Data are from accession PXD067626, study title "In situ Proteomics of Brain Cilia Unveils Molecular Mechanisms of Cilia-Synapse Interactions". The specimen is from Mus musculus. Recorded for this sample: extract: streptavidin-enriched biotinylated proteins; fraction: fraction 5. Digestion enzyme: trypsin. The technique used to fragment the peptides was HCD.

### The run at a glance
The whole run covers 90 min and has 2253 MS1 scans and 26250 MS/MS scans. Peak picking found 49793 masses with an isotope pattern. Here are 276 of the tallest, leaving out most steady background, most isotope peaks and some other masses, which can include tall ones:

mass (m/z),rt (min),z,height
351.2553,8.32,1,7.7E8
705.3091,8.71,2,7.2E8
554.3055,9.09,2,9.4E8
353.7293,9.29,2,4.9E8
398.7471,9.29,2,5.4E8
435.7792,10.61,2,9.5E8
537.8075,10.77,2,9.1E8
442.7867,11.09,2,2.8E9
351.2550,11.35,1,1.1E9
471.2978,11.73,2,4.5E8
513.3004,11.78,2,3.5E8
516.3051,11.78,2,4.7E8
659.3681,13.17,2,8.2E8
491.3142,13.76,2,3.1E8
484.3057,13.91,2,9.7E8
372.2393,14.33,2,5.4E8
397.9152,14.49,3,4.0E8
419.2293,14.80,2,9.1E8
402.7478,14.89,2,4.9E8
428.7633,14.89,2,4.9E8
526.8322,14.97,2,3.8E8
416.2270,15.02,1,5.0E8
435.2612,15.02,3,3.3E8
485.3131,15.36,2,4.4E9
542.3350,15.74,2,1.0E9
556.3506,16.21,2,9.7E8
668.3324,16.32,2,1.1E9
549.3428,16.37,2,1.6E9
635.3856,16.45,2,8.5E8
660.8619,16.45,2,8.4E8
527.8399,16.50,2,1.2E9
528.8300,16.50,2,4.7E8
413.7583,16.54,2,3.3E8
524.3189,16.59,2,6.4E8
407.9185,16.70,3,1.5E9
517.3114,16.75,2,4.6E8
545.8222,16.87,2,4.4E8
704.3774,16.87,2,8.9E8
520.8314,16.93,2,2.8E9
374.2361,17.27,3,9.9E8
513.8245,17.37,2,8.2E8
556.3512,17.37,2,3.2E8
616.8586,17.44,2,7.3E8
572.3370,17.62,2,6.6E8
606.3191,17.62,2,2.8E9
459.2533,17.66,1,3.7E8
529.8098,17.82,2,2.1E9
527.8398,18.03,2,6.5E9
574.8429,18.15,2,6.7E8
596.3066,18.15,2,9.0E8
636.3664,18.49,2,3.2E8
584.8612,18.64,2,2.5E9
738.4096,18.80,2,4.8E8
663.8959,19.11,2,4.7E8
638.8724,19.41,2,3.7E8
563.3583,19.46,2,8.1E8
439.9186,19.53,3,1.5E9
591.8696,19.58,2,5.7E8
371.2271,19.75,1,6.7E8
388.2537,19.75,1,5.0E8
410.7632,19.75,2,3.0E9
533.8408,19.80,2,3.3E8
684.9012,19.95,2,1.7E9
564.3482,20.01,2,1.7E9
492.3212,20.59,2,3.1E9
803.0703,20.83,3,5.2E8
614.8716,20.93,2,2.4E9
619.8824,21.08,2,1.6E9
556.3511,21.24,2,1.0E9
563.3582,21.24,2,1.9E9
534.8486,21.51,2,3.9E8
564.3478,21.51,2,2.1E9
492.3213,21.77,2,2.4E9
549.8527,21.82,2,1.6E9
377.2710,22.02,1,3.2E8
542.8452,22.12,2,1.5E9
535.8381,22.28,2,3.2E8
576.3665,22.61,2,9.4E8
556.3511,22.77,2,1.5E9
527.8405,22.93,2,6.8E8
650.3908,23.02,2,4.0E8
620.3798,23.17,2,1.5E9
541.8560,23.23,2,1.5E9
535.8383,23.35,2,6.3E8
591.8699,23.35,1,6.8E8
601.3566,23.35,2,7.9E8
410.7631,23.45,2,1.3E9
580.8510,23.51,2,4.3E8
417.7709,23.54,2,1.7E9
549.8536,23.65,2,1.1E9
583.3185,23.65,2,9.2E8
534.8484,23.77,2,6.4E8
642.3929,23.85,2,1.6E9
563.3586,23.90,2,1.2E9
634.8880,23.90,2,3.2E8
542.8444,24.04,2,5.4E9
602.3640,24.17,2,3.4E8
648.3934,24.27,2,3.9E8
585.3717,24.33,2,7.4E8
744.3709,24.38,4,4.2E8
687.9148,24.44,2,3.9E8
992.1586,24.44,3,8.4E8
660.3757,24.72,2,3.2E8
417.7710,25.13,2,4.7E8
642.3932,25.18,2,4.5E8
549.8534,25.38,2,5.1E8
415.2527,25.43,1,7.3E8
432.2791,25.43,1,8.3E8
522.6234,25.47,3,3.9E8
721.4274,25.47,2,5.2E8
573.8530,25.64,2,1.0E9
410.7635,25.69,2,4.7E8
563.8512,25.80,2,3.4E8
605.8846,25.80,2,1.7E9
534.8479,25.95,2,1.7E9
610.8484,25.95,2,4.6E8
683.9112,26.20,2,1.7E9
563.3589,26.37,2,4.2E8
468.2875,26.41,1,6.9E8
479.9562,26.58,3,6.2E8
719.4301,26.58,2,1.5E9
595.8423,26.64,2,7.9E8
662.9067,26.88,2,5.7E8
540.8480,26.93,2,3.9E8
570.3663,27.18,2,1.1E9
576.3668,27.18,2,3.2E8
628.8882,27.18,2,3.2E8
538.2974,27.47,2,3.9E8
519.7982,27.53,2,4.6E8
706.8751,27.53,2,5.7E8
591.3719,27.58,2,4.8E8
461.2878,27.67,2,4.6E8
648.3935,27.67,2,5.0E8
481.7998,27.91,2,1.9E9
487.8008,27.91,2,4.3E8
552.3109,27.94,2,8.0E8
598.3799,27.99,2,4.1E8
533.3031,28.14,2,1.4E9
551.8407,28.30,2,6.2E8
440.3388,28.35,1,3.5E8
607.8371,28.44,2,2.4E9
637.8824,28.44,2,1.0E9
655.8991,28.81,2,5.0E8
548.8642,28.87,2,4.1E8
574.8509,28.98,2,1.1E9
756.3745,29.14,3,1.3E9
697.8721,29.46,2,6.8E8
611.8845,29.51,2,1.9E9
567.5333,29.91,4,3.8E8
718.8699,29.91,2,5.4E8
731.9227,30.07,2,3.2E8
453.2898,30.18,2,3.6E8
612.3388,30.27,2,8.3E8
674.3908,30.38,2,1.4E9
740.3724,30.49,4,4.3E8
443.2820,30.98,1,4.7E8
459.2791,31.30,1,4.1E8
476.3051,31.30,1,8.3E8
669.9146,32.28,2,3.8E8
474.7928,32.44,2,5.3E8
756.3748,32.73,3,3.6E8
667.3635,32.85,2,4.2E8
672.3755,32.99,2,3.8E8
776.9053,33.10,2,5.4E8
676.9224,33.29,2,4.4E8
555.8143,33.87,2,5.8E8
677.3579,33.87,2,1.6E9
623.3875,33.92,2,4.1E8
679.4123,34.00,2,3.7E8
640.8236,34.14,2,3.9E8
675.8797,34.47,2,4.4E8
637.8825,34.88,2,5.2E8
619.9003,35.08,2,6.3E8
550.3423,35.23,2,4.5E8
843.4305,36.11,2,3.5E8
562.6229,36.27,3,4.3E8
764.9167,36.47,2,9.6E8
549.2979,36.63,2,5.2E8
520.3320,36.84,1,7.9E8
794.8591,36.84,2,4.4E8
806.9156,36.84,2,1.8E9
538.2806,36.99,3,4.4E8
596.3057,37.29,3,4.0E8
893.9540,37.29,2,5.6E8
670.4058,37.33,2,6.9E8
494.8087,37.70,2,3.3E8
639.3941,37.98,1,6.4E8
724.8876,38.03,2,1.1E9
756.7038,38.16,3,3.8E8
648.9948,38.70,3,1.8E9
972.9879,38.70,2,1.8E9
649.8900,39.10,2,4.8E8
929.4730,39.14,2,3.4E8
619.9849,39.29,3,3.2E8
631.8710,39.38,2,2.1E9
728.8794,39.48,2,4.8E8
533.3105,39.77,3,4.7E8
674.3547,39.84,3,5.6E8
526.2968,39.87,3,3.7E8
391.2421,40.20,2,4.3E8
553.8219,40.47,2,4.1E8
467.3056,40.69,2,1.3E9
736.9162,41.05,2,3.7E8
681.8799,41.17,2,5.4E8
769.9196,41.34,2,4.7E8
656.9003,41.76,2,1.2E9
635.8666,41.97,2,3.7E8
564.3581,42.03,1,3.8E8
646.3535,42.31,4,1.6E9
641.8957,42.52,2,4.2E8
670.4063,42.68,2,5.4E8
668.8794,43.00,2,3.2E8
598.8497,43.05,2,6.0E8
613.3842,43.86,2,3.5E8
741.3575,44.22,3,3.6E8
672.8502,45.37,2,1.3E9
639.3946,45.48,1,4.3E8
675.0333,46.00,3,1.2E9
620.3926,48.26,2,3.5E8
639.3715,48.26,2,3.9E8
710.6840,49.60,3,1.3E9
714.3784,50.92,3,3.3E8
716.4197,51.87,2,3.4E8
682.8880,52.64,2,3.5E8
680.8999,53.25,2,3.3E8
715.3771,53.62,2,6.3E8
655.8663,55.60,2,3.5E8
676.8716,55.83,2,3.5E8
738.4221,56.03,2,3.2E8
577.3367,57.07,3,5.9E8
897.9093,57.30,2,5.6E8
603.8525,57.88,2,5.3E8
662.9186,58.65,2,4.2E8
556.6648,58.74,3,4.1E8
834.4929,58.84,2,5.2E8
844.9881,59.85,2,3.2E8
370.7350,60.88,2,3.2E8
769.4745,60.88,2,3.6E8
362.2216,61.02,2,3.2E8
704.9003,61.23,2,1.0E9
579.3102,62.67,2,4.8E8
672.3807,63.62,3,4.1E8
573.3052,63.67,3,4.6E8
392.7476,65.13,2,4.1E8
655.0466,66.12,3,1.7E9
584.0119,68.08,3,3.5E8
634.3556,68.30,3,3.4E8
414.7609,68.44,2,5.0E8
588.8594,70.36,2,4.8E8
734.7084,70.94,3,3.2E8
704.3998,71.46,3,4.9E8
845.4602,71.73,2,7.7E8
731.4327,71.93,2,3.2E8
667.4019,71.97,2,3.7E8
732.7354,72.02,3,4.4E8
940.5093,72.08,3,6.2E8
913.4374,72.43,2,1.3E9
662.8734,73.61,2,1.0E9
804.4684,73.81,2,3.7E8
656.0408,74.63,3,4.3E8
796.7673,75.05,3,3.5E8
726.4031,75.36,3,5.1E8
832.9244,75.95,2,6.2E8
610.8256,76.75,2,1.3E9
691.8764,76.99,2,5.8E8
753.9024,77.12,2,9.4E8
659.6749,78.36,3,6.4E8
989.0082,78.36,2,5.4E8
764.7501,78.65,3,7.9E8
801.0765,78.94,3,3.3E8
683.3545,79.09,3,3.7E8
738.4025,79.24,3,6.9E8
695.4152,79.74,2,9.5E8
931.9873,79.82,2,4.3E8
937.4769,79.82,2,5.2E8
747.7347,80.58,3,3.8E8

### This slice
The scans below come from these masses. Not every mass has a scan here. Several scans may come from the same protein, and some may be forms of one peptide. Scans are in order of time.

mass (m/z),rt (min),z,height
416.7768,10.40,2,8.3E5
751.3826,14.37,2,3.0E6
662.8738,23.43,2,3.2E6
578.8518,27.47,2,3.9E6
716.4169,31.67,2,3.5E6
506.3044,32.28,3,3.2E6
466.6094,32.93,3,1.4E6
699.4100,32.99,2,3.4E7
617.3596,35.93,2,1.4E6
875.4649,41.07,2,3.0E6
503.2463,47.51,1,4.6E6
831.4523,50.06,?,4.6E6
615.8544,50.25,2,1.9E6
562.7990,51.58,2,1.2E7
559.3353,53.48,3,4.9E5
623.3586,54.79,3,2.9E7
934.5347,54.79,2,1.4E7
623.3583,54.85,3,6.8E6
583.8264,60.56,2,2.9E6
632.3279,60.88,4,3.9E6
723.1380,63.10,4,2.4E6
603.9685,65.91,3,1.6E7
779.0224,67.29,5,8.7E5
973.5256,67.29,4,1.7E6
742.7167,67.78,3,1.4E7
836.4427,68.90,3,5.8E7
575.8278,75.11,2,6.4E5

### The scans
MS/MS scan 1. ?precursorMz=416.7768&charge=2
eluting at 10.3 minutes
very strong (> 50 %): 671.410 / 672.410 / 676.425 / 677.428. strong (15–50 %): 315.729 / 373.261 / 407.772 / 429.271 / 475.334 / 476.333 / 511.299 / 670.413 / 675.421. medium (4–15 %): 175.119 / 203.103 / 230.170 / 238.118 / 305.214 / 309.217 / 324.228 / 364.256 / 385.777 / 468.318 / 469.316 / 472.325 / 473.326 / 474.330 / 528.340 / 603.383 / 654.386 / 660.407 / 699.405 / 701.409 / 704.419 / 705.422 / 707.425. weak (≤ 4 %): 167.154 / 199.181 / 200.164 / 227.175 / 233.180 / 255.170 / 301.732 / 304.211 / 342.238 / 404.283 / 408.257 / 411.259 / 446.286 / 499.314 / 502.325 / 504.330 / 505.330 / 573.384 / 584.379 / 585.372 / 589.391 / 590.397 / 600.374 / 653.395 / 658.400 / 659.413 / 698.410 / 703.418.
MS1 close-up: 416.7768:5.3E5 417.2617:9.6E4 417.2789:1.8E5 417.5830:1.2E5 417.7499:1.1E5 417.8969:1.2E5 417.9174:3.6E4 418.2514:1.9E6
Proposed sequence: unknown

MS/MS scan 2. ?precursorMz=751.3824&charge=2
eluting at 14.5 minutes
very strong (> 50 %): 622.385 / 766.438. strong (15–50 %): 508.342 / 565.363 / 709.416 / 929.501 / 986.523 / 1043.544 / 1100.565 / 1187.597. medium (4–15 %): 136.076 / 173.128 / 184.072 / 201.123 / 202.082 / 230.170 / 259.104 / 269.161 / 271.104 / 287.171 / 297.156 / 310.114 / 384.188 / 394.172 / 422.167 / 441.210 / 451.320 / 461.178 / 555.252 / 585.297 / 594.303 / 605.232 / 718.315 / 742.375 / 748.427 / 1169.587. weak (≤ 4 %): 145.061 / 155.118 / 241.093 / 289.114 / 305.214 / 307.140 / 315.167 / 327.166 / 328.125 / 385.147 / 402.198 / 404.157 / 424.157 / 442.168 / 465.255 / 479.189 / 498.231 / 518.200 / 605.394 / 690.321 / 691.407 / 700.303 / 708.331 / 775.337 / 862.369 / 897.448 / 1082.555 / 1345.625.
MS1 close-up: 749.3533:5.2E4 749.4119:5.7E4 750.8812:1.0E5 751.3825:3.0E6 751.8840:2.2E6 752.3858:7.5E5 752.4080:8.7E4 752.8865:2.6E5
Proposed sequence: unknown

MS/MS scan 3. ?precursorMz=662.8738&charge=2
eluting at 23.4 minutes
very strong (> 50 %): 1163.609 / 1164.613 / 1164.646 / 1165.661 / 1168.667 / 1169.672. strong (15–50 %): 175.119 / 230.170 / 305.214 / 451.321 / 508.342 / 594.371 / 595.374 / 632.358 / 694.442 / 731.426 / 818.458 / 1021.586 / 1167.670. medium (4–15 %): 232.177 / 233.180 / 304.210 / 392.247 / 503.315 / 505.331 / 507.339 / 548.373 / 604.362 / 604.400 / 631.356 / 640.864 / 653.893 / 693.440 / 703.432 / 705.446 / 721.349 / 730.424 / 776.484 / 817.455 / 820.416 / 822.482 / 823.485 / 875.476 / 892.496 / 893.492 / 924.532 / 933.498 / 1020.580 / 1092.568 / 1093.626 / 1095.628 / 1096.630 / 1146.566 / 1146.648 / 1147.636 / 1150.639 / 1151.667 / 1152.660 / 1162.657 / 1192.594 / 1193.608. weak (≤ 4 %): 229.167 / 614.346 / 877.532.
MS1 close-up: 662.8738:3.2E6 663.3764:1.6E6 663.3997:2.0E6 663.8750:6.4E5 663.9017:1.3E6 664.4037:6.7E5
Proposed sequence: [TMTpro]-SLVTATSGER 90%
Source protein: DNA-dependent protein kinase catalytic subunit (Prkdc, P97313)
Fragment annotation:
mz,ion
175.119,y_1
305.214,tag ion
392.247,b_1
505.331,b_2
604.400,b_3
705.446,b_4
721.349,y_7
776.484,b_5
820.416,y_8
877.532,b_6
933.498,y_9
1021.586,b_8

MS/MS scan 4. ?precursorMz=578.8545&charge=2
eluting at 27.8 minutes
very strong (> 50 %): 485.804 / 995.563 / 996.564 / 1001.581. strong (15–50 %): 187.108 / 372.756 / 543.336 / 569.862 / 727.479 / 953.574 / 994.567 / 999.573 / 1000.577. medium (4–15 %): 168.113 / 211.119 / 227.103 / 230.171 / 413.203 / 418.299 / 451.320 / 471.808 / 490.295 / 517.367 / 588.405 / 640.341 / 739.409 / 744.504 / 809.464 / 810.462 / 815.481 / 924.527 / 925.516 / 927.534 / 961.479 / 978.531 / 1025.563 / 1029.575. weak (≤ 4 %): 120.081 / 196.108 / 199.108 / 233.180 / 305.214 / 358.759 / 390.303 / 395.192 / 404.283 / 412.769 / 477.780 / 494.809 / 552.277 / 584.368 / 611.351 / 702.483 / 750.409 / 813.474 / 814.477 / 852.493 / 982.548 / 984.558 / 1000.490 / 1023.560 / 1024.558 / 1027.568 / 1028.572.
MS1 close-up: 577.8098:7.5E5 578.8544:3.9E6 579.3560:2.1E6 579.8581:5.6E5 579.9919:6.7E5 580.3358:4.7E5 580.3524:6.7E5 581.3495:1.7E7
Proposed sequence: [TMTpro]-LVARPEPA 95%
Source protein: Fascin (Fscn1, Q61553)
Fragment annotation:
mz,ion
187.108,y_2
305.214,tag ion
372.756,b_4^2+
390.303,a_1
395.192,y_4-H2O
412.769,b_5-NH3^2+
413.203,y_4
418.299,b_1
485.804,b_6^2+
517.367,b_2
552.277,y_5-NH3
588.405,b_3
640.341,y_6
727.479,b_4-NH3
739.409,y_7
744.504,b_4
953.574,b_6-NH3

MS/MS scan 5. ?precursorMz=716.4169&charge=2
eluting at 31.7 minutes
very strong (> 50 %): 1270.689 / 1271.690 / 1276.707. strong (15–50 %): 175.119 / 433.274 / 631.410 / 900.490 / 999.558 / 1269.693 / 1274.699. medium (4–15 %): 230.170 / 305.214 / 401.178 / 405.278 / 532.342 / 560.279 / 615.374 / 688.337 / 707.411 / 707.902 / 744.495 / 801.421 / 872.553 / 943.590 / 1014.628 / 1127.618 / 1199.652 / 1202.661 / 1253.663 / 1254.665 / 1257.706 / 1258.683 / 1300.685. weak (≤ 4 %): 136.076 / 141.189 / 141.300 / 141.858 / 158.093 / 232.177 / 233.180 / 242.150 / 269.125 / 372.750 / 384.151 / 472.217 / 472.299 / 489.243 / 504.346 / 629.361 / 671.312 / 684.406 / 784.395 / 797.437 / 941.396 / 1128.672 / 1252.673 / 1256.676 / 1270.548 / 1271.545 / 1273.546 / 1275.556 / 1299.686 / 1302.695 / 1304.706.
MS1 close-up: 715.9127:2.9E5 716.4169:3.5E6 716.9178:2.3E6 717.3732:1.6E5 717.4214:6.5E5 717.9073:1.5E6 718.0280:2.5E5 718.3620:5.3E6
Proposed sequence: [TMTpro]-QVVLQAANER 99%
Source protein: Fascin (Fscn1, Q61553)
Fragment annotation:
mz,ion
158.093,y_1-NH3
175.119,y_1
305.214,tag ion
401.178,y_3-NH3
405.278,a_1
433.274,b_1
472.217,y_4-NH3
489.243,y_4
504.346,a_2
532.342,b_2
560.279,y_5
631.410,b_3
671.312,y_6-NH3
688.337,y_6
707.411,prec-H2O^2+
707.902,prec-NH3^2+
744.495,b_4
784.395,y_7-NH3
801.421,y_7
872.553,b_5
900.490,y_8
943.590,b_6
999.558,y_9
1014.628,b_7
1128.672,b_8
1257.706,b_9

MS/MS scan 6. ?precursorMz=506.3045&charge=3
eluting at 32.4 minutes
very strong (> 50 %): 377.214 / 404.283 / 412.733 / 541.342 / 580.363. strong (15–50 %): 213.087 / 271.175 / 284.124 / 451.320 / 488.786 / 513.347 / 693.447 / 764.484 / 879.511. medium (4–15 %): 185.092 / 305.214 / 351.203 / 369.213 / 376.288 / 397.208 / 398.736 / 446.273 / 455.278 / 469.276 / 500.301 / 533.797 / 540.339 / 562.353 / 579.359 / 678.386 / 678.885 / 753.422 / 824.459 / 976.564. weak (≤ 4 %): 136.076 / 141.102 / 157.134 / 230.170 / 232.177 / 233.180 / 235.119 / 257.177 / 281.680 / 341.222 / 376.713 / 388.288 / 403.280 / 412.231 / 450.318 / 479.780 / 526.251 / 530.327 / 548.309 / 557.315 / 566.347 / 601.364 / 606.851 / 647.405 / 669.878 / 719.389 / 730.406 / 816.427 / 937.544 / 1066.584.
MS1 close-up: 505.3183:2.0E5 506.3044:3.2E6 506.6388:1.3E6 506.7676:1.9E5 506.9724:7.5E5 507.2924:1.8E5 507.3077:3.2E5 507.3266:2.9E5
Proposed sequence: [TMTpro]-VHAPDLEK[TMTpro] 70%; or [TMTpro]-VHPADLEK[TMTpro] 25%
Source protein: Tip-associated protein (Nxf3, Q4ZGD9), if the peptide is right
Fragment annotation under the best match:
mz,ion
185.092,int(PD-CO)
213.087,int(PD)
271.175,b_2^2+
281.680,y_2-H2O^2+
284.124,int(APD)
305.214,tag ion
376.288,a_1
397.208,int(APDL)
404.283,b_1
412.733,b_5^2+
451.320,y_1
469.276,b_6^2+
479.780,y_6-H2O^2+
488.786,y_6^2+
500.301,prec-H2O^3+
513.347,a_2
533.797,b_7^2+
541.342,b_2
548.309,y_7-H2O^2+
557.315,y_7^2+
562.353,y_2-H2O
580.363,y_2
693.447,y_3
824.459,b_5
937.544,b_6
976.564,y_6
1066.584,b_7

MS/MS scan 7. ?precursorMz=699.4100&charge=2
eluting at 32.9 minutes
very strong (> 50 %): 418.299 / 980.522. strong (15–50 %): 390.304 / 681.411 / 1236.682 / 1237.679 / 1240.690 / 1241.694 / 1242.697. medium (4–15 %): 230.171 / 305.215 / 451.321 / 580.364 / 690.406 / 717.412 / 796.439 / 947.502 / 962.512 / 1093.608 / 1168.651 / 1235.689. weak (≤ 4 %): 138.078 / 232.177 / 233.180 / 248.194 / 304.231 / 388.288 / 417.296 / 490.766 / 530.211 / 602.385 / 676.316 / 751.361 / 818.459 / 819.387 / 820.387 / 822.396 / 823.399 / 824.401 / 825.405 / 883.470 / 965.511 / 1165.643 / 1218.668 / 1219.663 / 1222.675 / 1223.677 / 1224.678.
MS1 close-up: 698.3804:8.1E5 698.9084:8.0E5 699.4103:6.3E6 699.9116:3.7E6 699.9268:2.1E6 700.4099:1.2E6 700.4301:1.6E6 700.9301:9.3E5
Proposed sequence: [TMTpro]-LPSDTEK[TMTpro] 99%
Source protein: Reticulon-4 (Rtn4, Q99P72)
Fragment annotation:
mz,ion
305.215,tag ion
390.304,a_1
418.299,b_1
451.321,y_1
490.766,y_6^2+
530.211,int(PSDTE)
580.364,y_2
602.385,b_3
681.411,y_3
690.406,prec-H2O^2+
717.412,b_4
796.439,y_4
818.459,b_5
883.470,y_5
947.502,b_6
962.512,y_6-H2O
980.522,y_6

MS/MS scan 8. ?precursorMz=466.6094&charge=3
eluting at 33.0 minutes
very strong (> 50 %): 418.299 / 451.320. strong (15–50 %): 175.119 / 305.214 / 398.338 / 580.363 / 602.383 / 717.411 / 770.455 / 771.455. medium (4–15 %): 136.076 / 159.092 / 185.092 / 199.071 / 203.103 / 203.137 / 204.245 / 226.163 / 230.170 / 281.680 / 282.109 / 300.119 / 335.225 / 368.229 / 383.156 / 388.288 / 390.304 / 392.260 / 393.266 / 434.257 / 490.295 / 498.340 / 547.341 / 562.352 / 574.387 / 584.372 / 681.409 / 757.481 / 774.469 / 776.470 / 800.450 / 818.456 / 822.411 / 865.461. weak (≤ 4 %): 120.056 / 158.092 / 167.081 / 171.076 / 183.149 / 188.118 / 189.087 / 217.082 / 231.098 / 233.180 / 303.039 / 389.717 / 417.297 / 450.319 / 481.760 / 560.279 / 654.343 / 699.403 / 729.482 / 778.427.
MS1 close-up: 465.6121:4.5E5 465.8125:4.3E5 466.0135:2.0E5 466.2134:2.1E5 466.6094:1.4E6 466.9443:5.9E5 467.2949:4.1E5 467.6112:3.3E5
Same neutral mass as scan 7, in a different charge state and at about the same time. The peaks in common include that scan's b_1, b_3, b_4, b_5, y_1, y_2 and y_3.
Proposed sequence: [TMTpro]-LPSDTEK[TMTpro] 95%
Source protein: Reticulon-4 (Rtn4, Q99P72)
Fragment annotation:
mz,ion
167.081,int(PS-H2O)
185.092,int(PS)
189.087,int(DT-CO)
199.071,int(DT-H2O)
203.103,int(TE-CO)
217.082,int(DT)
226.163,y_1^2+
231.098,int(TE)
281.680,y_2-H2O^2+
282.109,int(PSD-H2O)
300.119,int(PSD)
305.214,tag ion
389.717,y_4-H2O^2+
390.304,a_1
418.299,b_1
451.320,y_1
481.760,y_6-H2O^2+
562.352,y_2-H2O
574.387,a_3
580.363,y_2
584.372,b_3-H2O
602.383,b_3
681.409,y_3
699.403,b_4-H2O
717.411,b_4
778.427,y_4-H2O
800.450,b_5-H2O
818.456,b_5
865.461,y_5-H2O

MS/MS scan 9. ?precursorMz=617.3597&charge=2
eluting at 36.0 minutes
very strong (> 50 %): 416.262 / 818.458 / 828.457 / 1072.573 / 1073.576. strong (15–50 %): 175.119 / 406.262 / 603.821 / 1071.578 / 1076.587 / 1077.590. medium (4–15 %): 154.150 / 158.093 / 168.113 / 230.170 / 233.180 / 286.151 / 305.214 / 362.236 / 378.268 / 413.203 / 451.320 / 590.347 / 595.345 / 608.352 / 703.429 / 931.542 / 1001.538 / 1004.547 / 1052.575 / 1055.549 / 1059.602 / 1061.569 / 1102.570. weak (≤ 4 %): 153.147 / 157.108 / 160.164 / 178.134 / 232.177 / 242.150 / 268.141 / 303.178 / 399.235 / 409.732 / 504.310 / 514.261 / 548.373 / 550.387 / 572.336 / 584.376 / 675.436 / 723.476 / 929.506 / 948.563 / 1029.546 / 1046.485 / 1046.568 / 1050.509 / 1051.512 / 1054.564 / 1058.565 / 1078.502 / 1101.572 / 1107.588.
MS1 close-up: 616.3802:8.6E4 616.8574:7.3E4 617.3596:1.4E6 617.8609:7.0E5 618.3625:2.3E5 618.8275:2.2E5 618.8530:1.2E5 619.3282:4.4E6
Proposed sequence: [TMTpro]-TPSIDLQR 98%
Source protein: DENN domain containing 4A (Dennd4a, E9Q8V6)
Fragment annotation:
mz,ion
157.108,y_1-H2O
158.093,y_1-NH3
175.119,y_1
242.150,int(LQ)
286.151,y_2-NH3
303.178,y_2
305.214,tag ion
378.268,a_1
399.235,y_3-NH3
406.262,b_1
413.203,int(PSID)
416.262,y_3
514.261,y_4-NH3
572.336,b_3-H2O
590.347,b_3
608.352,prec-H2O^2+
675.436,a_4
703.429,b_4
818.458,b_5
828.457,y_7
931.542,b_6
1059.602,b_7

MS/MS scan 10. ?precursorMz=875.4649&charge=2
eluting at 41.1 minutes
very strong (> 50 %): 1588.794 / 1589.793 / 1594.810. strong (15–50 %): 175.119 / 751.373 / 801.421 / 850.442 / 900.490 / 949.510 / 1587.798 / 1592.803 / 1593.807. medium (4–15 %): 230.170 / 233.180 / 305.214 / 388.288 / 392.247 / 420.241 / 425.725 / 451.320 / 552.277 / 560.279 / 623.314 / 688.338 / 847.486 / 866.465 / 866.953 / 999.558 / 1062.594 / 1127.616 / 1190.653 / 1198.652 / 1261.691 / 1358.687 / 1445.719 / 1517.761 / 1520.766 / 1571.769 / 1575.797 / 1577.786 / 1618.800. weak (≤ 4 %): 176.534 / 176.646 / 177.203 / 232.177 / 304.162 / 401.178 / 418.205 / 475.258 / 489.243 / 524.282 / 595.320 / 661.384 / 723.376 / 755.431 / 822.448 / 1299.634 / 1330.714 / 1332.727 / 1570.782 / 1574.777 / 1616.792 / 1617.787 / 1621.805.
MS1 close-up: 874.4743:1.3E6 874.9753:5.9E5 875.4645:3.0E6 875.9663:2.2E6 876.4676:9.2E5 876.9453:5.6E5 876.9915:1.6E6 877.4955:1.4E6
Compared with scan 5, this peptide measures about 318.10 Da heavier. The peaks in common include scan 5's y_1, y_4, y_5, y_6, y_7, y_8 and y_9. Shifted by that mass: that scan's b_1 to 751.373 (b_4 here), b_2 to 850.442 (b_5 here), b_3 to 949.510 (b_6 here), b_4 to 1062.594 (b_7 here), b_5 to 1190.653 (b_8 here).
Proposed sequence: [TMTpro]-SC[Carbamidomethyl]AQVVLQAANER 99%
Source protein: Fascin (Fscn1, Q61553)
Fragment annotation:
mz,ion
175.119,y_1
304.162,y_2
305.214,tag ion
392.247,b_1
401.178,y_3-NH3
418.205,y_3
489.243,y_4
524.282,a_2
552.277,b_2
560.279,y_5
595.320,a_3
623.314,b_3
688.338,y_6
723.376,a_4
751.373,b_4
801.421,y_7
822.448,a_5
850.442,b_5
866.465,prec-H2O^2+
866.953,prec-NH3^2+
900.490,y_8
949.510,b_6
999.558,y_9
1062.594,b_7
1127.616,y_10
1190.653,b_8
1198.652,y_11
1261.691,b_9
1332.727,b_10
1358.687,y_12

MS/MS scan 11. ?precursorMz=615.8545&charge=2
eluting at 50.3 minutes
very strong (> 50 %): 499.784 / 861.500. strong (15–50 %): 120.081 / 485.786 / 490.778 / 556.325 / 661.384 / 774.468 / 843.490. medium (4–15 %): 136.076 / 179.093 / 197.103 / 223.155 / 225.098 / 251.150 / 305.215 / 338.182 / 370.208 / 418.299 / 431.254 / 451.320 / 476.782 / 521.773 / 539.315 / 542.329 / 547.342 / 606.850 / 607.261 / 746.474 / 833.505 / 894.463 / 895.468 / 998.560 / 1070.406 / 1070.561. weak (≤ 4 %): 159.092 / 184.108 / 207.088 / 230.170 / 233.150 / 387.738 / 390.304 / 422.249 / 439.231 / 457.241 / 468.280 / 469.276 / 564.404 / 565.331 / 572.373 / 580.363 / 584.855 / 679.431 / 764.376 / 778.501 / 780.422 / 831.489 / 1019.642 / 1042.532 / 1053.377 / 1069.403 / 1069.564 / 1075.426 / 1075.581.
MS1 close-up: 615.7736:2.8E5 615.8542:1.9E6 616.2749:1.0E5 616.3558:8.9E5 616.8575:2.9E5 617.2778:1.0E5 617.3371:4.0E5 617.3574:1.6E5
Proposed sequence: [TMTpro]-IENISHLT 99%
Source protein: Protein phosphatase 1 regulatory subunit 7 (Ppp1r7, Q3UM45)
Fragment annotation:
mz,ion
197.103,int(SH-CO)
207.088,int(SH-H2O)
223.155,int(HL-CO)
225.098,int(SH)
233.150,y_2
251.150,int(HL)
305.215,tag ion
338.182,int(ISH)
370.208,y_3
390.304,a_1
418.299,b_1
439.231,y_4-H2O
457.241,y_4
490.778,b_6-H2O^2+
499.784,b_6^2+
547.342,b_2
556.325,b_7^2+
606.850,prec-H2O^2+
661.384,b_3
746.474,a_4
774.468,b_4
833.505,a_5
843.490,b_5-H2O
861.500,b_5
998.560,b_6

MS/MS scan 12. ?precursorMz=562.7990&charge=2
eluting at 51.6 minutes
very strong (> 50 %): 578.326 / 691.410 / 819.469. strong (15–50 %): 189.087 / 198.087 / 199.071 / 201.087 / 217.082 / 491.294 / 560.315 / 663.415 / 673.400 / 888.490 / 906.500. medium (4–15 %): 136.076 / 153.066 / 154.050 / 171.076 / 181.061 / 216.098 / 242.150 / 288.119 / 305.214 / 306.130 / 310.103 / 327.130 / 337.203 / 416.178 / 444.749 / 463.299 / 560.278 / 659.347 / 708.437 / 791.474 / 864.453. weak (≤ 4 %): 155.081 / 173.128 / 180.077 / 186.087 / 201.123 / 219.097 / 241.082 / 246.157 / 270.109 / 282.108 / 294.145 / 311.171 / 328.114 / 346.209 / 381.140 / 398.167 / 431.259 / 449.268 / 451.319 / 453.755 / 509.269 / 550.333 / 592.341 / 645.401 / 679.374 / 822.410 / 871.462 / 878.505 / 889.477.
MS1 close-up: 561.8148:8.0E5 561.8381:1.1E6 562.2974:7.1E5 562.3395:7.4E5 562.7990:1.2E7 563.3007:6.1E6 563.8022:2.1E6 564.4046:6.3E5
Proposed sequence: [TMTpro]-WSLQSEA 95%
Source protein: Fascin (Fscn1, Q61553)
Fragment annotation:
mz,ion
173.128,int(SL-CO)
189.087,int(SE-CO)
198.087,int(QS-H2O)
199.071,int(SE-H2O)
201.087,y_2-H2O
201.123,int(SL)
216.098,int(QS)
217.082,int(SE)
219.097,y_2
242.150,int(LQ)
288.119,y_3-H2O
305.214,tag ion
306.130,y_3
416.178,y_4-H2O
463.299,a_1
491.294,b_1
550.333,a_2
560.315,b_2-H2O
578.326,b_2
663.415,a_3
673.400,b_3-H2O
691.410,b_3
791.474,a_4
819.469,b_4
878.505,a_5
888.490,b_5-H2O
889.477,b_5-NH3
906.500,b_5

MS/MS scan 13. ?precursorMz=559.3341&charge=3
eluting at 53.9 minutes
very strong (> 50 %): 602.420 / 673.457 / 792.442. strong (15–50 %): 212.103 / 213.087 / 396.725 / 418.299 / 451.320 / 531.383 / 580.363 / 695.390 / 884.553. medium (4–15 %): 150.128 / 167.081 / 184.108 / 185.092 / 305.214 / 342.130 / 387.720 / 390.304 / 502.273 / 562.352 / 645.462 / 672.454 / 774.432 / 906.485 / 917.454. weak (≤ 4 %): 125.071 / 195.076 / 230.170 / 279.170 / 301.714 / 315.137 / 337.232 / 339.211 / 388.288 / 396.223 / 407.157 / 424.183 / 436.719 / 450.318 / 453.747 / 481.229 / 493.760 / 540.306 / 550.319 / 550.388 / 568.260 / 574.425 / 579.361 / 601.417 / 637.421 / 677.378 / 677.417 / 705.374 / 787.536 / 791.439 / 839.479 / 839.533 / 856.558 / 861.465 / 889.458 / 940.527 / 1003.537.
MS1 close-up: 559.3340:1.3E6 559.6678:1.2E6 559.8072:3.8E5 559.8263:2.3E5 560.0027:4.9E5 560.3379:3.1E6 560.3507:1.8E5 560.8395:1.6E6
Proposed sequence: [TMTpro]-ILAAPNPDEK[TMTpro] 99%
Source protein: Syntaxin-1B (Stx1b, P61264)
Fragment annotation:
mz,ion
184.108,int(PN-CO)
185.092,int(PD-CO)
212.103,int(PN)
213.087,int(PD)
305.214,tag ion
342.130,int(PDE)
387.720,y_4-H2O^2+
390.304,a_1
396.725,y_4^2+
418.299,b_1
424.183,int(PNPD)
451.320,y_1
453.747,y_5^2+
493.760,y_6-NH3^2+
502.273,y_6^2+
531.383,b_2
562.352,y_2-H2O
574.425,a_3
580.363,y_2
602.420,b_3
645.462,a_4
673.457,b_4
677.378,y_3-H2O
695.390,y_3
774.432,y_4-H2O
792.442,y_4
856.558,a_6
884.553,b_6
889.458,y_5-NH3
906.485,y_5
1003.537,y_6

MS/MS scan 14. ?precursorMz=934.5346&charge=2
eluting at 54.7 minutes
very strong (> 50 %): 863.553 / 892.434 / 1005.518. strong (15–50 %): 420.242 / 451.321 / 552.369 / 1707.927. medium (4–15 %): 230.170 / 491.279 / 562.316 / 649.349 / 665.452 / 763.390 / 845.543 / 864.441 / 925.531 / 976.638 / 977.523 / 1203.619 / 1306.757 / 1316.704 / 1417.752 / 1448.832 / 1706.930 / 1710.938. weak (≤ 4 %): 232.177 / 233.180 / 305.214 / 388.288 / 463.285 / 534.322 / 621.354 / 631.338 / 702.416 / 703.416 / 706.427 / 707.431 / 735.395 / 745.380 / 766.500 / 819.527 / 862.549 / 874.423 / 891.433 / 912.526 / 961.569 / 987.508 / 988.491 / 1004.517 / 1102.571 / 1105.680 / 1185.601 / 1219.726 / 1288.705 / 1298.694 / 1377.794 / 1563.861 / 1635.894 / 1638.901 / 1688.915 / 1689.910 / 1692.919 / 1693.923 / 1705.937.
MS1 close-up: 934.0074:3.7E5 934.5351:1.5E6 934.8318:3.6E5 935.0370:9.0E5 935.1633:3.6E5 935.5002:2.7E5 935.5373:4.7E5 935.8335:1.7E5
Proposed sequence: [TMTpro]-DAASNEIPTLTK[TMTpro] 99%
Source protein: Reticulon-4 (Rtn4, Q99P72)
Fragment annotation:
mz,ion
305.214,tag ion
420.242,b_1
451.321,y_1
463.285,a_2
491.279,b_2
534.322,a_3
552.369,y_2
562.316,b_3
621.354,a_4
631.338,b_4-H2O
649.349,b_4
665.452,y_3
735.395,a_5
745.380,b_5-H2O
763.390,b_5
766.500,y_4
845.543,y_5-H2O
863.553,y_5
864.441,a_6
874.423,b_6-H2O
892.434,b_6
925.531,prec-H2O^2+
976.638,y_6
977.523,a_7
987.508,b_7-H2O
988.491,b_7-NH3
1005.518,b_7
1102.571,b_8
1105.680,y_7
1185.601,b_9-H2O
1203.619,b_9
1219.726,y_8
1288.705,a_10
1298.694,b_10-H2O
1306.757,y_9
1316.704,b_10
1377.794,y_10
1417.752,b_11
1448.832,y_11

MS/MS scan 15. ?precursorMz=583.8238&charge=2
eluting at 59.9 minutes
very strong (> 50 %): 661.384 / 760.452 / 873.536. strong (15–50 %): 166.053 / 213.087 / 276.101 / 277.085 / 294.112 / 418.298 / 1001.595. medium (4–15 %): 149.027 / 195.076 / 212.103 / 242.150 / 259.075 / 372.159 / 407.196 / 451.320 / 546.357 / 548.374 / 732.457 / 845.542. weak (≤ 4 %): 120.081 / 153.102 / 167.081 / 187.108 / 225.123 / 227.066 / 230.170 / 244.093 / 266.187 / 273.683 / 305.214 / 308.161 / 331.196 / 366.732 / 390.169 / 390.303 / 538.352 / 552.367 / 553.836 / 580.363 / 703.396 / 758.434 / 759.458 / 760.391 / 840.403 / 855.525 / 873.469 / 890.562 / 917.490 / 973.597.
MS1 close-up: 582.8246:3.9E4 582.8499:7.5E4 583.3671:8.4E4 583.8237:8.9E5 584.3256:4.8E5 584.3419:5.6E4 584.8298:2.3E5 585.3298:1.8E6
Proposed sequence: [TMTpro]-IQDVLQM[Oxidation] 99%
Source protein: Exocyst complex component 4 (Exoc4, O35382)
Fragment annotation:
mz,ion
166.053,y_1
242.150,int(LQ)
244.093,int(QD)
276.101,y_2-H2O
277.085,y_2-NH3
294.112,y_2
305.214,tag ion
390.169,y_3-NH3
390.303,a_1
407.196,y_3
418.298,b_1
546.357,b_2
661.384,b_3
732.457,a_4
760.452,b_4
845.542,a_5
855.525,b_5-H2O
873.536,b_5
973.597,a_6
1001.595,b_6

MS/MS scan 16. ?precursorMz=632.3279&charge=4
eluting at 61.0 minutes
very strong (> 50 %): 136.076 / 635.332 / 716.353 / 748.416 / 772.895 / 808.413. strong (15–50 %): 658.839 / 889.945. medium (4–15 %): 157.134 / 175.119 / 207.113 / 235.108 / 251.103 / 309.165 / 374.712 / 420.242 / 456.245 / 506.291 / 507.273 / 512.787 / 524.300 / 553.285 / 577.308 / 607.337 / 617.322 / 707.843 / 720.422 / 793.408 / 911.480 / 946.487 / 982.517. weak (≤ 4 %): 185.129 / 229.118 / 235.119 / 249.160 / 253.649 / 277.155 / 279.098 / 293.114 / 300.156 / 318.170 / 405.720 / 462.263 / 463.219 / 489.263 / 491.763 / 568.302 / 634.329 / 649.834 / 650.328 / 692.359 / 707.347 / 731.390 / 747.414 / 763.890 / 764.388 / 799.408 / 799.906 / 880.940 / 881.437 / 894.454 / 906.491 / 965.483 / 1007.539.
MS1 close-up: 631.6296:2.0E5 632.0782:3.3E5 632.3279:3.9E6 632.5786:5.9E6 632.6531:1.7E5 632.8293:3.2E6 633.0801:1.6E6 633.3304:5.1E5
Proposed sequence: [TMTpro]-DSQLYALDYETLTRPHSGR 99%
Source protein: Small ribosomal subunit protein mS34 (Mrps34, Q9JIK9)
Fragment annotation:
mz,ion
136.076,Imm-Y
157.134,int(AL-CO)
175.119,y_1
185.129,int(AL)
207.113,int(YA-CO)
229.118,int(LD)
235.108,int(YA)
235.119,int(PH)
249.160,int(LY-CO)
251.103,int(DY-CO)
277.155,int(LY)
279.098,int(DY)
293.114,int(YE)
300.156,int(ALD)
405.720,y_7^2+
420.242,b_1
462.263,y_8^2+
463.219,int(YALD)
489.263,b_2-H2O
507.273,b_2
512.787,y_9^2+
553.285,y_5
568.302,y_10-H2O^2+
577.308,y_10^2+
607.337,a_3
617.322,b_3-H2O
635.332,b_3
649.834,y_11-H2O^2+
650.328,y_11-NH3^2+
658.839,y_11^2+
692.359,y_6-NH3
707.347,y_12-H2O^2+
707.843,y_12-NH3^2+
716.353,y_12^2+
720.422,a_4
731.390,b_4-NH3
748.416,b_4
763.890,y_13-H2O^2+
764.388,y_13-NH3^2+
772.895,y_13^2+
793.408,y_7-NH3
799.408,y_14-H2O^2+
799.906,y_14-NH3^2+
808.413,y_14^2+
880.940,y_15-H2O^2+
881.437,y_15-NH3^2+
889.945,y_15^2+
894.454,b_5-NH3
906.491,y_8-NH3
911.480,b_5
946.487,y_16^2+
965.483,b_6-NH3
982.517,b_6
1007.539,y_9-NH3

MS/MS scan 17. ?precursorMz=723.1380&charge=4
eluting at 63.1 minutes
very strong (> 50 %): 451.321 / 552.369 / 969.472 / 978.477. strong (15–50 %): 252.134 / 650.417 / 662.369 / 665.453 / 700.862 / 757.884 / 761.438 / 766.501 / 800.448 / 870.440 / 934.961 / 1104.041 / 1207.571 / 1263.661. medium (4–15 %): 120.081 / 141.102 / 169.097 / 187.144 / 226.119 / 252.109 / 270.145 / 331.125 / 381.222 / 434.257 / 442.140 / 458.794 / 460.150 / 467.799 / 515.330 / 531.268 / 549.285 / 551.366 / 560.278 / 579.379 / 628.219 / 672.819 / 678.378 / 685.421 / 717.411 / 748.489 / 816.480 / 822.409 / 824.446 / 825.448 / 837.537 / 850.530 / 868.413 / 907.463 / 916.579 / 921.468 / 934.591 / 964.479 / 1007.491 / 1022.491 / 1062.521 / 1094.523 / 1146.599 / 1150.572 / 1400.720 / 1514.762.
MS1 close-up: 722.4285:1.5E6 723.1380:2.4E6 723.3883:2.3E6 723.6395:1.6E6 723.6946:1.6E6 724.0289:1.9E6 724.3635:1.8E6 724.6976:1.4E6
Proposed sequence: [TMTpro]-EDLVC[Carbamidomethyl]SAALHNPQESPATLTK[TMTpro] 99%
Source protein: Reticulon-4 (Rtn4, Q99P72)
Fragment annotation:
mz,ion
141.102,int(PA-CO)
169.097,int(PA)
226.119,int(PQ)
252.109,int(HN)
252.134,int(PAT-H2O)
270.145,int(PAT)
434.257,b_1
451.321,y_1
458.794,y_6-H2O^2+
467.799,y_6^2+
549.285,b_2
552.369,y_2
662.369,b_3
665.453,y_3
700.862,b_10^2+
748.489,y_4-H2O
757.884,b_11^2+
761.438,b_4
766.501,y_4
837.537,y_5
870.440,b_13^2+
916.579,y_6-H2O
921.468,b_5
934.591,y_6
934.961,b_14^2+
969.472,b_15-H2O^2+
978.477,b_15^2+
1062.521,b_17^2+
1104.041,b_18-H2O^2+
1150.572,b_8
1263.661,b_9
1400.720,b_10
1514.762,b_11
Likely interfering peptide: [TMTpro]-EPFFHGQDNYDQLVR/3 at m/z 723.69, with y_4 515.330, b_3 678.378, b_4 825.448, y_7 907.463, y_8 1022.491, y_10 1207.571

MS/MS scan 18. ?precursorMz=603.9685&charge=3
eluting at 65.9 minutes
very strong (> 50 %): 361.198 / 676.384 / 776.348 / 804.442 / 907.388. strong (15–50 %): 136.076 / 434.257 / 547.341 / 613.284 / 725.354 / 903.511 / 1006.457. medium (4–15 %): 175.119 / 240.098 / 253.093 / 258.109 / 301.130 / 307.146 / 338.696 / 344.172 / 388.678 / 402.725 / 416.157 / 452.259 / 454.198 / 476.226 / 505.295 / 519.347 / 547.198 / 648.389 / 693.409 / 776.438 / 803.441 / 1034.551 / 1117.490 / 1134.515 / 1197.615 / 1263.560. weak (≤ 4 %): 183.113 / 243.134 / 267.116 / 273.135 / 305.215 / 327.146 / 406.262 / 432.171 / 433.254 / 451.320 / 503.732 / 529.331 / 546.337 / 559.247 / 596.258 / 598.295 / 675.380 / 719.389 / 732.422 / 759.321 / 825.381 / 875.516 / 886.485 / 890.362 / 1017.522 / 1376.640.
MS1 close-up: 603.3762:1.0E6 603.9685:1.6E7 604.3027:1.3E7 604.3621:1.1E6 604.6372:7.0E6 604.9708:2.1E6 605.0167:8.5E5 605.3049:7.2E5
Proposed sequence: [TMTpro]-EIEQVMYHDWR 99%
Source protein: Small ribosomal subunit protein mS34 (Mrps34, Q9JIK9)
Fragment annotation:
mz,ion
136.076,Imm-Y
175.119,y_1
240.098,int(EQ-H2O)
243.134,int(IE)
253.093,int(HD)
258.109,int(EQ)
273.135,int(YH-CO)
301.130,int(YH)
305.215,tag ion
307.146,y_4^2+
344.172,y_2-NH3
361.198,y_2
388.678,y_5^2+
406.262,a_1
416.157,int(YHD)
432.171,int(MYH)
434.257,b_1
454.198,y_6^2+
476.226,y_3
503.732,y_7^2+
519.347,a_2
529.331,b_2-H2O
547.198,int(MYHD)
547.341,b_2
559.247,y_8-NH3^2+
596.258,y_4-NH3
598.295,prec-NH3^3+
613.284,y_4
648.389,a_3
676.384,b_3
725.354,b_9^2+
759.321,y_5-NH3
776.348,y_5
804.442,b_4
875.516,a_5
886.485,b_5-NH3
890.362,y_6-NH3
903.511,b_5
907.388,y_6
1006.457,y_7
1017.522,b_6-NH3
1034.551,b_6
1117.490,y_8-NH3
1134.515,y_8
1197.615,b_7
1263.560,y_9
1376.640,y_10

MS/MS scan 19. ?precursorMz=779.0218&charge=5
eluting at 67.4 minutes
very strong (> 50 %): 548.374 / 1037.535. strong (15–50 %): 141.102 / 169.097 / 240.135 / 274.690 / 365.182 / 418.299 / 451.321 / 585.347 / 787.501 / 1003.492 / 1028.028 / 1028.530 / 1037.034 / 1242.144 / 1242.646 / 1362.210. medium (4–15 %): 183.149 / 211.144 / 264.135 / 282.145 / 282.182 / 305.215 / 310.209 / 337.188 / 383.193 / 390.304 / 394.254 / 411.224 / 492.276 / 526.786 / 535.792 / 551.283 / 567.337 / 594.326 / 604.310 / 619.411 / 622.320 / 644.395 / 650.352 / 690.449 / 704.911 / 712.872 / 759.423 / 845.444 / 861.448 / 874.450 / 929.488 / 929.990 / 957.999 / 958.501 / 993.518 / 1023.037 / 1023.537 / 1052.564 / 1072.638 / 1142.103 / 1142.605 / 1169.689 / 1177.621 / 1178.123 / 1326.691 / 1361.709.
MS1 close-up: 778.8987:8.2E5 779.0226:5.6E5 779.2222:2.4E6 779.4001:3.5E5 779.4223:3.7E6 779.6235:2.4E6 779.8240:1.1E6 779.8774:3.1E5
Proposed sequence: [TMTpro]-LPEDDEPPARPPAPAGASPLAEPAAPPSTPAAPK[TMTpro] 99%
Source protein: Reticulon-4 (Rtn4, Q99P72)
Fragment annotation:
mz,ion
141.102,int(PA-CO)
169.097,int(PA)
183.149,int(PL-CO)
211.144,int(PL)
240.135,int(APA)
264.135,int(PPS-H2O)
274.690,y_2^2+
282.145,int(PPS)
282.182,int(PLA)
305.215,tag ion
310.209,y_3^2+
337.188,int(PAPA)
383.193,int(PPST)
390.304,a_1
394.254,y_5^2+
411.224,int(PLAE)
418.299,b_1
451.321,y_1
548.374,y_2
551.283,int(PPSTPA)
585.347,y_9^2+
619.411,y_3
644.395,b_3
690.449,y_4
704.911,y_12^2+
712.872,b_10^2+
759.423,b_4
787.501,y_5
845.444,b_13^2+
874.450,b_5
929.488,b_15^2+
929.990,b_15^2+ isotope
957.999,b_16^2+
958.501,b_16^2+ isotope
993.518,b_17^2+
1003.492,b_6
1028.028,b_18-H2O^2+
1028.530,b_18-NH3^2+
1037.034,b_18^2+
1037.535,b_18^2+ isotope
1072.638,y_8
1142.103,b_20^2+
1142.605,b_20^2+ isotope
1169.689,y_9
1177.621,b_21^2+
1178.123,b_21^2+ isotope
1242.144,b_22^2+
1242.646,b_22^2+ isotope
1361.709,b_25^2+
1362.210,b_25^2+ isotope

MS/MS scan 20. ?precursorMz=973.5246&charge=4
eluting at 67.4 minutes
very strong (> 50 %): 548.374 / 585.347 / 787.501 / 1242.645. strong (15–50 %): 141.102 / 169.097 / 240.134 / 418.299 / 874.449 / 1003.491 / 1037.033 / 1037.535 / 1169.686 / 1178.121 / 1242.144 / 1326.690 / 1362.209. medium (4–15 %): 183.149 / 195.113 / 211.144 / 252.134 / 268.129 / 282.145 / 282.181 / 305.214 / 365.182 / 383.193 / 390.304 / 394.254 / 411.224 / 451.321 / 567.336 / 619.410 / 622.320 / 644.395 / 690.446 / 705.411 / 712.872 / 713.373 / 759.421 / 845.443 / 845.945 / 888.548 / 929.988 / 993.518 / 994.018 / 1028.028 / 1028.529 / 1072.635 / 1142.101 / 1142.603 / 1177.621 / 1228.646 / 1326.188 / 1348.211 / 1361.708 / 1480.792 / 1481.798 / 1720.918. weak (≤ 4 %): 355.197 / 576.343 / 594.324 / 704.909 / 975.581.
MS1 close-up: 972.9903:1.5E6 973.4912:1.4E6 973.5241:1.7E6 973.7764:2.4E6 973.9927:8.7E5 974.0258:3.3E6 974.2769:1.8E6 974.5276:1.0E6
The same neutral mass as scan 19, at another charge and at about the same time. The peaks in common include that scan's y_3, y_4, y_5, y_5^2+, y_8, y_9, y_9^2+ and y_12^2+.
Proposed sequence: [TMTpro]-LPEDDEPPARPPAPAGASPLAEPAAPPSTPAAPK[TMTpro] 99%
Source protein: Reticulon-4 (Rtn4, Q99P72)
Fragment annotation:
mz,ion
141.102,int(PA-CO)
169.097,int(PA)
183.149,int(PL-CO)
195.113,int(PP)
211.144,int(PL)
240.134,int(APA)
282.145,int(PPS)
282.181,int(PLA)
305.214,tag ion
383.193,int(PPST)
390.304,a_1
394.254,y_5^2+
411.224,int(PLAE)
418.299,b_1
451.321,y_1
548.374,y_2
576.343,y_9-H2O^2+
585.347,y_9^2+
619.410,y_3
644.395,b_3
690.446,y_4
704.909,y_12^2+
705.411,y_12^2+ isotope
712.872,b_10^2+
713.373,b_10^2+ isotope
759.421,b_4
787.501,y_5
845.443,b_13^2+
845.945,b_13^2+ isotope
874.449,b_5
888.548,y_6
975.581,y_7
993.518,b_17^2+
994.018,b_17^2+ isotope
1003.491,b_6
1028.028,b_18-H2O^2+
1028.529,b_18-NH3^2+
1037.033,b_18^2+
1037.535,b_18^2+ isotope
1072.635,y_8
1142.101,b_20^2+
1142.603,b_20^2+ isotope
1169.686,y_9
1177.621,b_21^2+
1178.121,b_21^2+ isotope
1242.144,b_22^2+
1242.645,b_22^2+ isotope
1326.188,b_24^2+
1361.708,b_25^2+
1362.209,b_25^2+ isotope

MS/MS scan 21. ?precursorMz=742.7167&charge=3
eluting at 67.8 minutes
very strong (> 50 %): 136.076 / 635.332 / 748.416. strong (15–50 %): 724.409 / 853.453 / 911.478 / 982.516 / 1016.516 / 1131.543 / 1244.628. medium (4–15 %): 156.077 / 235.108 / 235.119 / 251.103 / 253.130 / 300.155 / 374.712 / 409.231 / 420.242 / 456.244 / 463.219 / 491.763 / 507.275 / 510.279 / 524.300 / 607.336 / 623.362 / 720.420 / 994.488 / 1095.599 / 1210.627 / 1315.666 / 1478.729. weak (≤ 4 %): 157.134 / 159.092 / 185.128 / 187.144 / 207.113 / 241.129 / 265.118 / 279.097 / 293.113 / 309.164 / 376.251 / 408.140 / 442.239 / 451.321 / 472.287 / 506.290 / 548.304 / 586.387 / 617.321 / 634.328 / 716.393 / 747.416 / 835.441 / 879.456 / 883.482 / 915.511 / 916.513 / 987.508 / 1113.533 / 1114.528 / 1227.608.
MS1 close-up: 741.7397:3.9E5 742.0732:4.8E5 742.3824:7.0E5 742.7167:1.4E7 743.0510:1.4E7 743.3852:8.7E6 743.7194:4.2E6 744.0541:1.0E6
Relative to scan 16, this peptide measures about 300.15 Da lighter. The peaks in common include that scan's b_1, b_2, b_3, b_4, b_5 and b_6. Shifted by that mass: that scan's y_5 to 253.130 (y_2 here).
Proposed sequence: [TMTpro]-DSQLYALDYETLTRPH 99%
Source protein: Small ribosomal subunit protein mS34 (Mrps34, Q9JIK9)
Fragment annotation:
mz,ion
136.076,Imm-Y
156.077,y_1
157.134,int(AL-CO)
185.128,int(AL)
207.113,int(YA-CO)
235.108,int(YA)
235.119,y_2-H2O
251.103,int(DY-CO)
253.130,y_2
265.118,int(YE-CO)
279.097,int(DY)
293.113,int(YE)
300.155,int(ALD)
408.140,int(DYE)
409.231,y_3
420.242,b_1
463.219,int(YALD)
472.287,int(TLTR)
507.275,b_2
510.279,y_4
607.336,a_3
617.321,b_3-H2O
623.362,y_5
635.332,b_3
720.420,a_4
724.409,y_6
748.416,b_4
835.441,y_7-H2O
853.453,y_7
883.482,a_5
911.478,b_5
982.516,b_6
987.508,b_14^2+
1016.516,y_8
1095.599,b_7
1113.533,y_9-H2O
1114.528,y_9-H2O isotope
1131.543,y_9
1210.627,b_8
1227.608,y_10-NH3
1244.628,y_10
1315.666,y_11
1478.729,y_12

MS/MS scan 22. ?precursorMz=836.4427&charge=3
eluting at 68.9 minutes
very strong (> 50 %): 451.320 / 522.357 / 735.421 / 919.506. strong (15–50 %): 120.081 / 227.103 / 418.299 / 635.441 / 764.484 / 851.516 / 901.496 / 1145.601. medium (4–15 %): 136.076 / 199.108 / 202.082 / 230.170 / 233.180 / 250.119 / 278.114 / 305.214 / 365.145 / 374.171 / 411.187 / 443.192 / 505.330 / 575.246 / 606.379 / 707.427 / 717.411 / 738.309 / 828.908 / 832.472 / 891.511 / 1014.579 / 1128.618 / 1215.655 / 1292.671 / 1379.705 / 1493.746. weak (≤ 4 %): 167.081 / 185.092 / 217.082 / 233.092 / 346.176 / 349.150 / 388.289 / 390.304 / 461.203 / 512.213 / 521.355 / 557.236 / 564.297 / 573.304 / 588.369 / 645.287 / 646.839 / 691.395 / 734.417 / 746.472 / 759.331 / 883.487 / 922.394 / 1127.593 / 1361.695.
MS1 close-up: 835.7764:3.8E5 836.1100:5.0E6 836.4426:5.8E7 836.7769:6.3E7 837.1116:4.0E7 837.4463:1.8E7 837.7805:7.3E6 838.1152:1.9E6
Proposed sequence: [TMTpro]-LSTEPSPEFSNYSEIAK[TMTpro] 99%
Source protein: Reticulon-4 (Rtn4, Q99P72)
Fragment annotation:
mz,ion
120.081,Imm-F
136.076,Imm-Y
167.081,int(PS-H2O)
185.092,int(PS)
199.108,int(EP-CO)
202.082,int(SN)
217.082,int(SE)
227.103,int(EP)
250.119,int(NY-CO)
278.114,int(NY)
305.214,tag ion
349.150,int(FSN)
365.145,int(SNY)
374.171,int(PEF)
390.304,a_1
411.187,int(EPSP)
418.299,b_1
451.320,y_1
461.203,int(SPEF)
505.330,b_2
512.213,int(FSNY)
522.357,y_2
575.246,int(PEFSN)
588.369,b_3-H2O
606.379,b_3
635.441,y_3
645.287,int(PSPEFS)
707.427,a_4
717.411,b_4-H2O
735.421,b_4
738.309,int(PEFSNY)
746.472,y_4-H2O
764.484,y_4
832.472,b_5
851.516,y_5
891.511,a_6
901.496,b_6-H2O
919.506,b_6
1014.579,y_6
1127.593,b_8-H2O
1128.618,y_7
1145.601,b_8
1215.655,y_8
1292.671,b_9
1361.695,b_10-H2O
1379.705,b_10
1493.746,b_11

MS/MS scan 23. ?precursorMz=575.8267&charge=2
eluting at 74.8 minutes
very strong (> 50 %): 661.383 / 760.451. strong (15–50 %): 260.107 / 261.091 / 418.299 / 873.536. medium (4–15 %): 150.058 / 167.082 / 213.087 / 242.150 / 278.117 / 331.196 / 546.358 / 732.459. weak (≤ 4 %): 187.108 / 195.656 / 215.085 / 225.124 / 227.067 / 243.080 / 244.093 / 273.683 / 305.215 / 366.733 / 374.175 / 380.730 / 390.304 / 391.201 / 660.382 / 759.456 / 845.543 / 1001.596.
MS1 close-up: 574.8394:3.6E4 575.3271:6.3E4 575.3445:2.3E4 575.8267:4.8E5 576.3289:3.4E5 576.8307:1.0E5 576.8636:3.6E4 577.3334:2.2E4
Against scan 15, the neutral mass is about 15.99 Da lighter. Shared peaks include that scan's b_1, b_2, b_3, b_4, b_5 and b_6. Shifted by that mass: that scan's y_1 to 150.058, y_2 to 278.117, y_3 to 391.201.
Proposed sequence: [TMTpro]-IQDVLQM 99%
Source protein: Exocyst complex component 4 (Exoc4, O35382)
Fragment annotation:
mz,ion
150.058,y_1
242.150,int(LQ)
244.093,int(QD)
260.107,y_2-H2O
261.091,y_2-NH3
278.117,y_2
305.215,tag ion
374.175,y_3-NH3
390.304,a_1
391.201,y_3
418.299,b_1
546.358,b_2
661.383,b_3
732.459,a_4
760.451,b_4
845.543,a_5
873.536,b_5
1001.596,b_6

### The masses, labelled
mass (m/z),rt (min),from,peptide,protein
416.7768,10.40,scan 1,unassigned,-
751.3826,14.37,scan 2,unassigned,-
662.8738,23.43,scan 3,[TMTpro]-SLVTATSGER,Prkdc
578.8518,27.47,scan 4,[TMTpro]-LVARPEPA,Fscn1
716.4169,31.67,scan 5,[TMTpro]-QVVLQAANER,Fscn1
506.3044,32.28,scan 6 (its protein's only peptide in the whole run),[TMTpro]-VHAPDLEK[TMTpro] (uncertain),"Nxf3, if the peptide is right (rests on one peptide)"
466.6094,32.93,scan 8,[TMTpro]-LPSDTEK[TMTpro],Rtn4
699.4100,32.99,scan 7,[TMTpro]-LPSDTEK[TMTpro],Rtn4
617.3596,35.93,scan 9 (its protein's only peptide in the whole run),[TMTpro]-TPSIDLQR,Dennd4a (rests on one peptide)
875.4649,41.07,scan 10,[TMTpro]-SC[Carbamidomethyl]AQVVLQAANER,Fscn1
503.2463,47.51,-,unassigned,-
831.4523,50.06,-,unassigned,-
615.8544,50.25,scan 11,[TMTpro]-IENISHLT,Ppp1r7
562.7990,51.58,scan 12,[TMTpro]-WSLQSEA,Fscn1
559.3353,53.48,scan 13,[TMTpro]-ILAAPNPDEK[TMTpro],Stx1b
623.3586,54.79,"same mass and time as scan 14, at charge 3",[TMTpro]-DAASNEIPTLTK[TMTpro],Rtn4
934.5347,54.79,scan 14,[TMTpro]-DAASNEIPTLTK[TMTpro],Rtn4
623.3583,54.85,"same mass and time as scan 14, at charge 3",[TMTpro]-DAASNEIPTLTK[TMTpro],Rtn4
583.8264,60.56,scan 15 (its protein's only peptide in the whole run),[TMTpro]-IQDVLQM[Oxidation],Exoc4 (rests on one peptide)
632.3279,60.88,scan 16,[TMTpro]-DSQLYALDYETLTRPHSGR,Mrps34
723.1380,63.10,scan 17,[TMTpro]-EDLVC[Carbamidomethyl]SAALHNPQESPATLTK[TMTpro],Rtn4
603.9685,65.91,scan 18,[TMTpro]-EIEQVMYHDWR,Mrps34
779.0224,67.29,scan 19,[TMTpro]-LPEDDEPPARPPAPAGASPLAEPAAPPSTPAAPK[TMTpro],Rtn4
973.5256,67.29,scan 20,[TMTpro]-LPEDDEPPARPPAPAGASPLAEPAAPPSTPAAPK[TMTpro],Rtn4
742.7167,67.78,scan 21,[TMTpro]-DSQLYALDYETLTRPH,Mrps34
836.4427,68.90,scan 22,[TMTpro]-LSTEPSPEFSNYSEIAK[TMTpro],Rtn4
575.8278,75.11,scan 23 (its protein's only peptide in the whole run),[TMTpro]-IQDVLQM,Exoc4 (rests on one peptide)

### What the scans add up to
- Scans 4, 5, 10 and 12: 4 peptides of Fascin (Fscn1, Q61553). These scans cover residues 101-107, 202-209 and 259-271 of its 493 residues.
- Scans 7, 8, 14, 17, 19, 20 and 22: 5 peptides of Reticulon-4 (Rtn4, Q99P72). These scans cover residues 128-161, 315-335, 685-701, 789-800 and 951-957 of its 1162 residues.
- Scans 16, 18 and 21: 3 peptides of Small ribosomal subunit protein mS34 (Mrps34, Q9JIK9). These scans cover residues 30-48 and 130-140 of its 218 residues.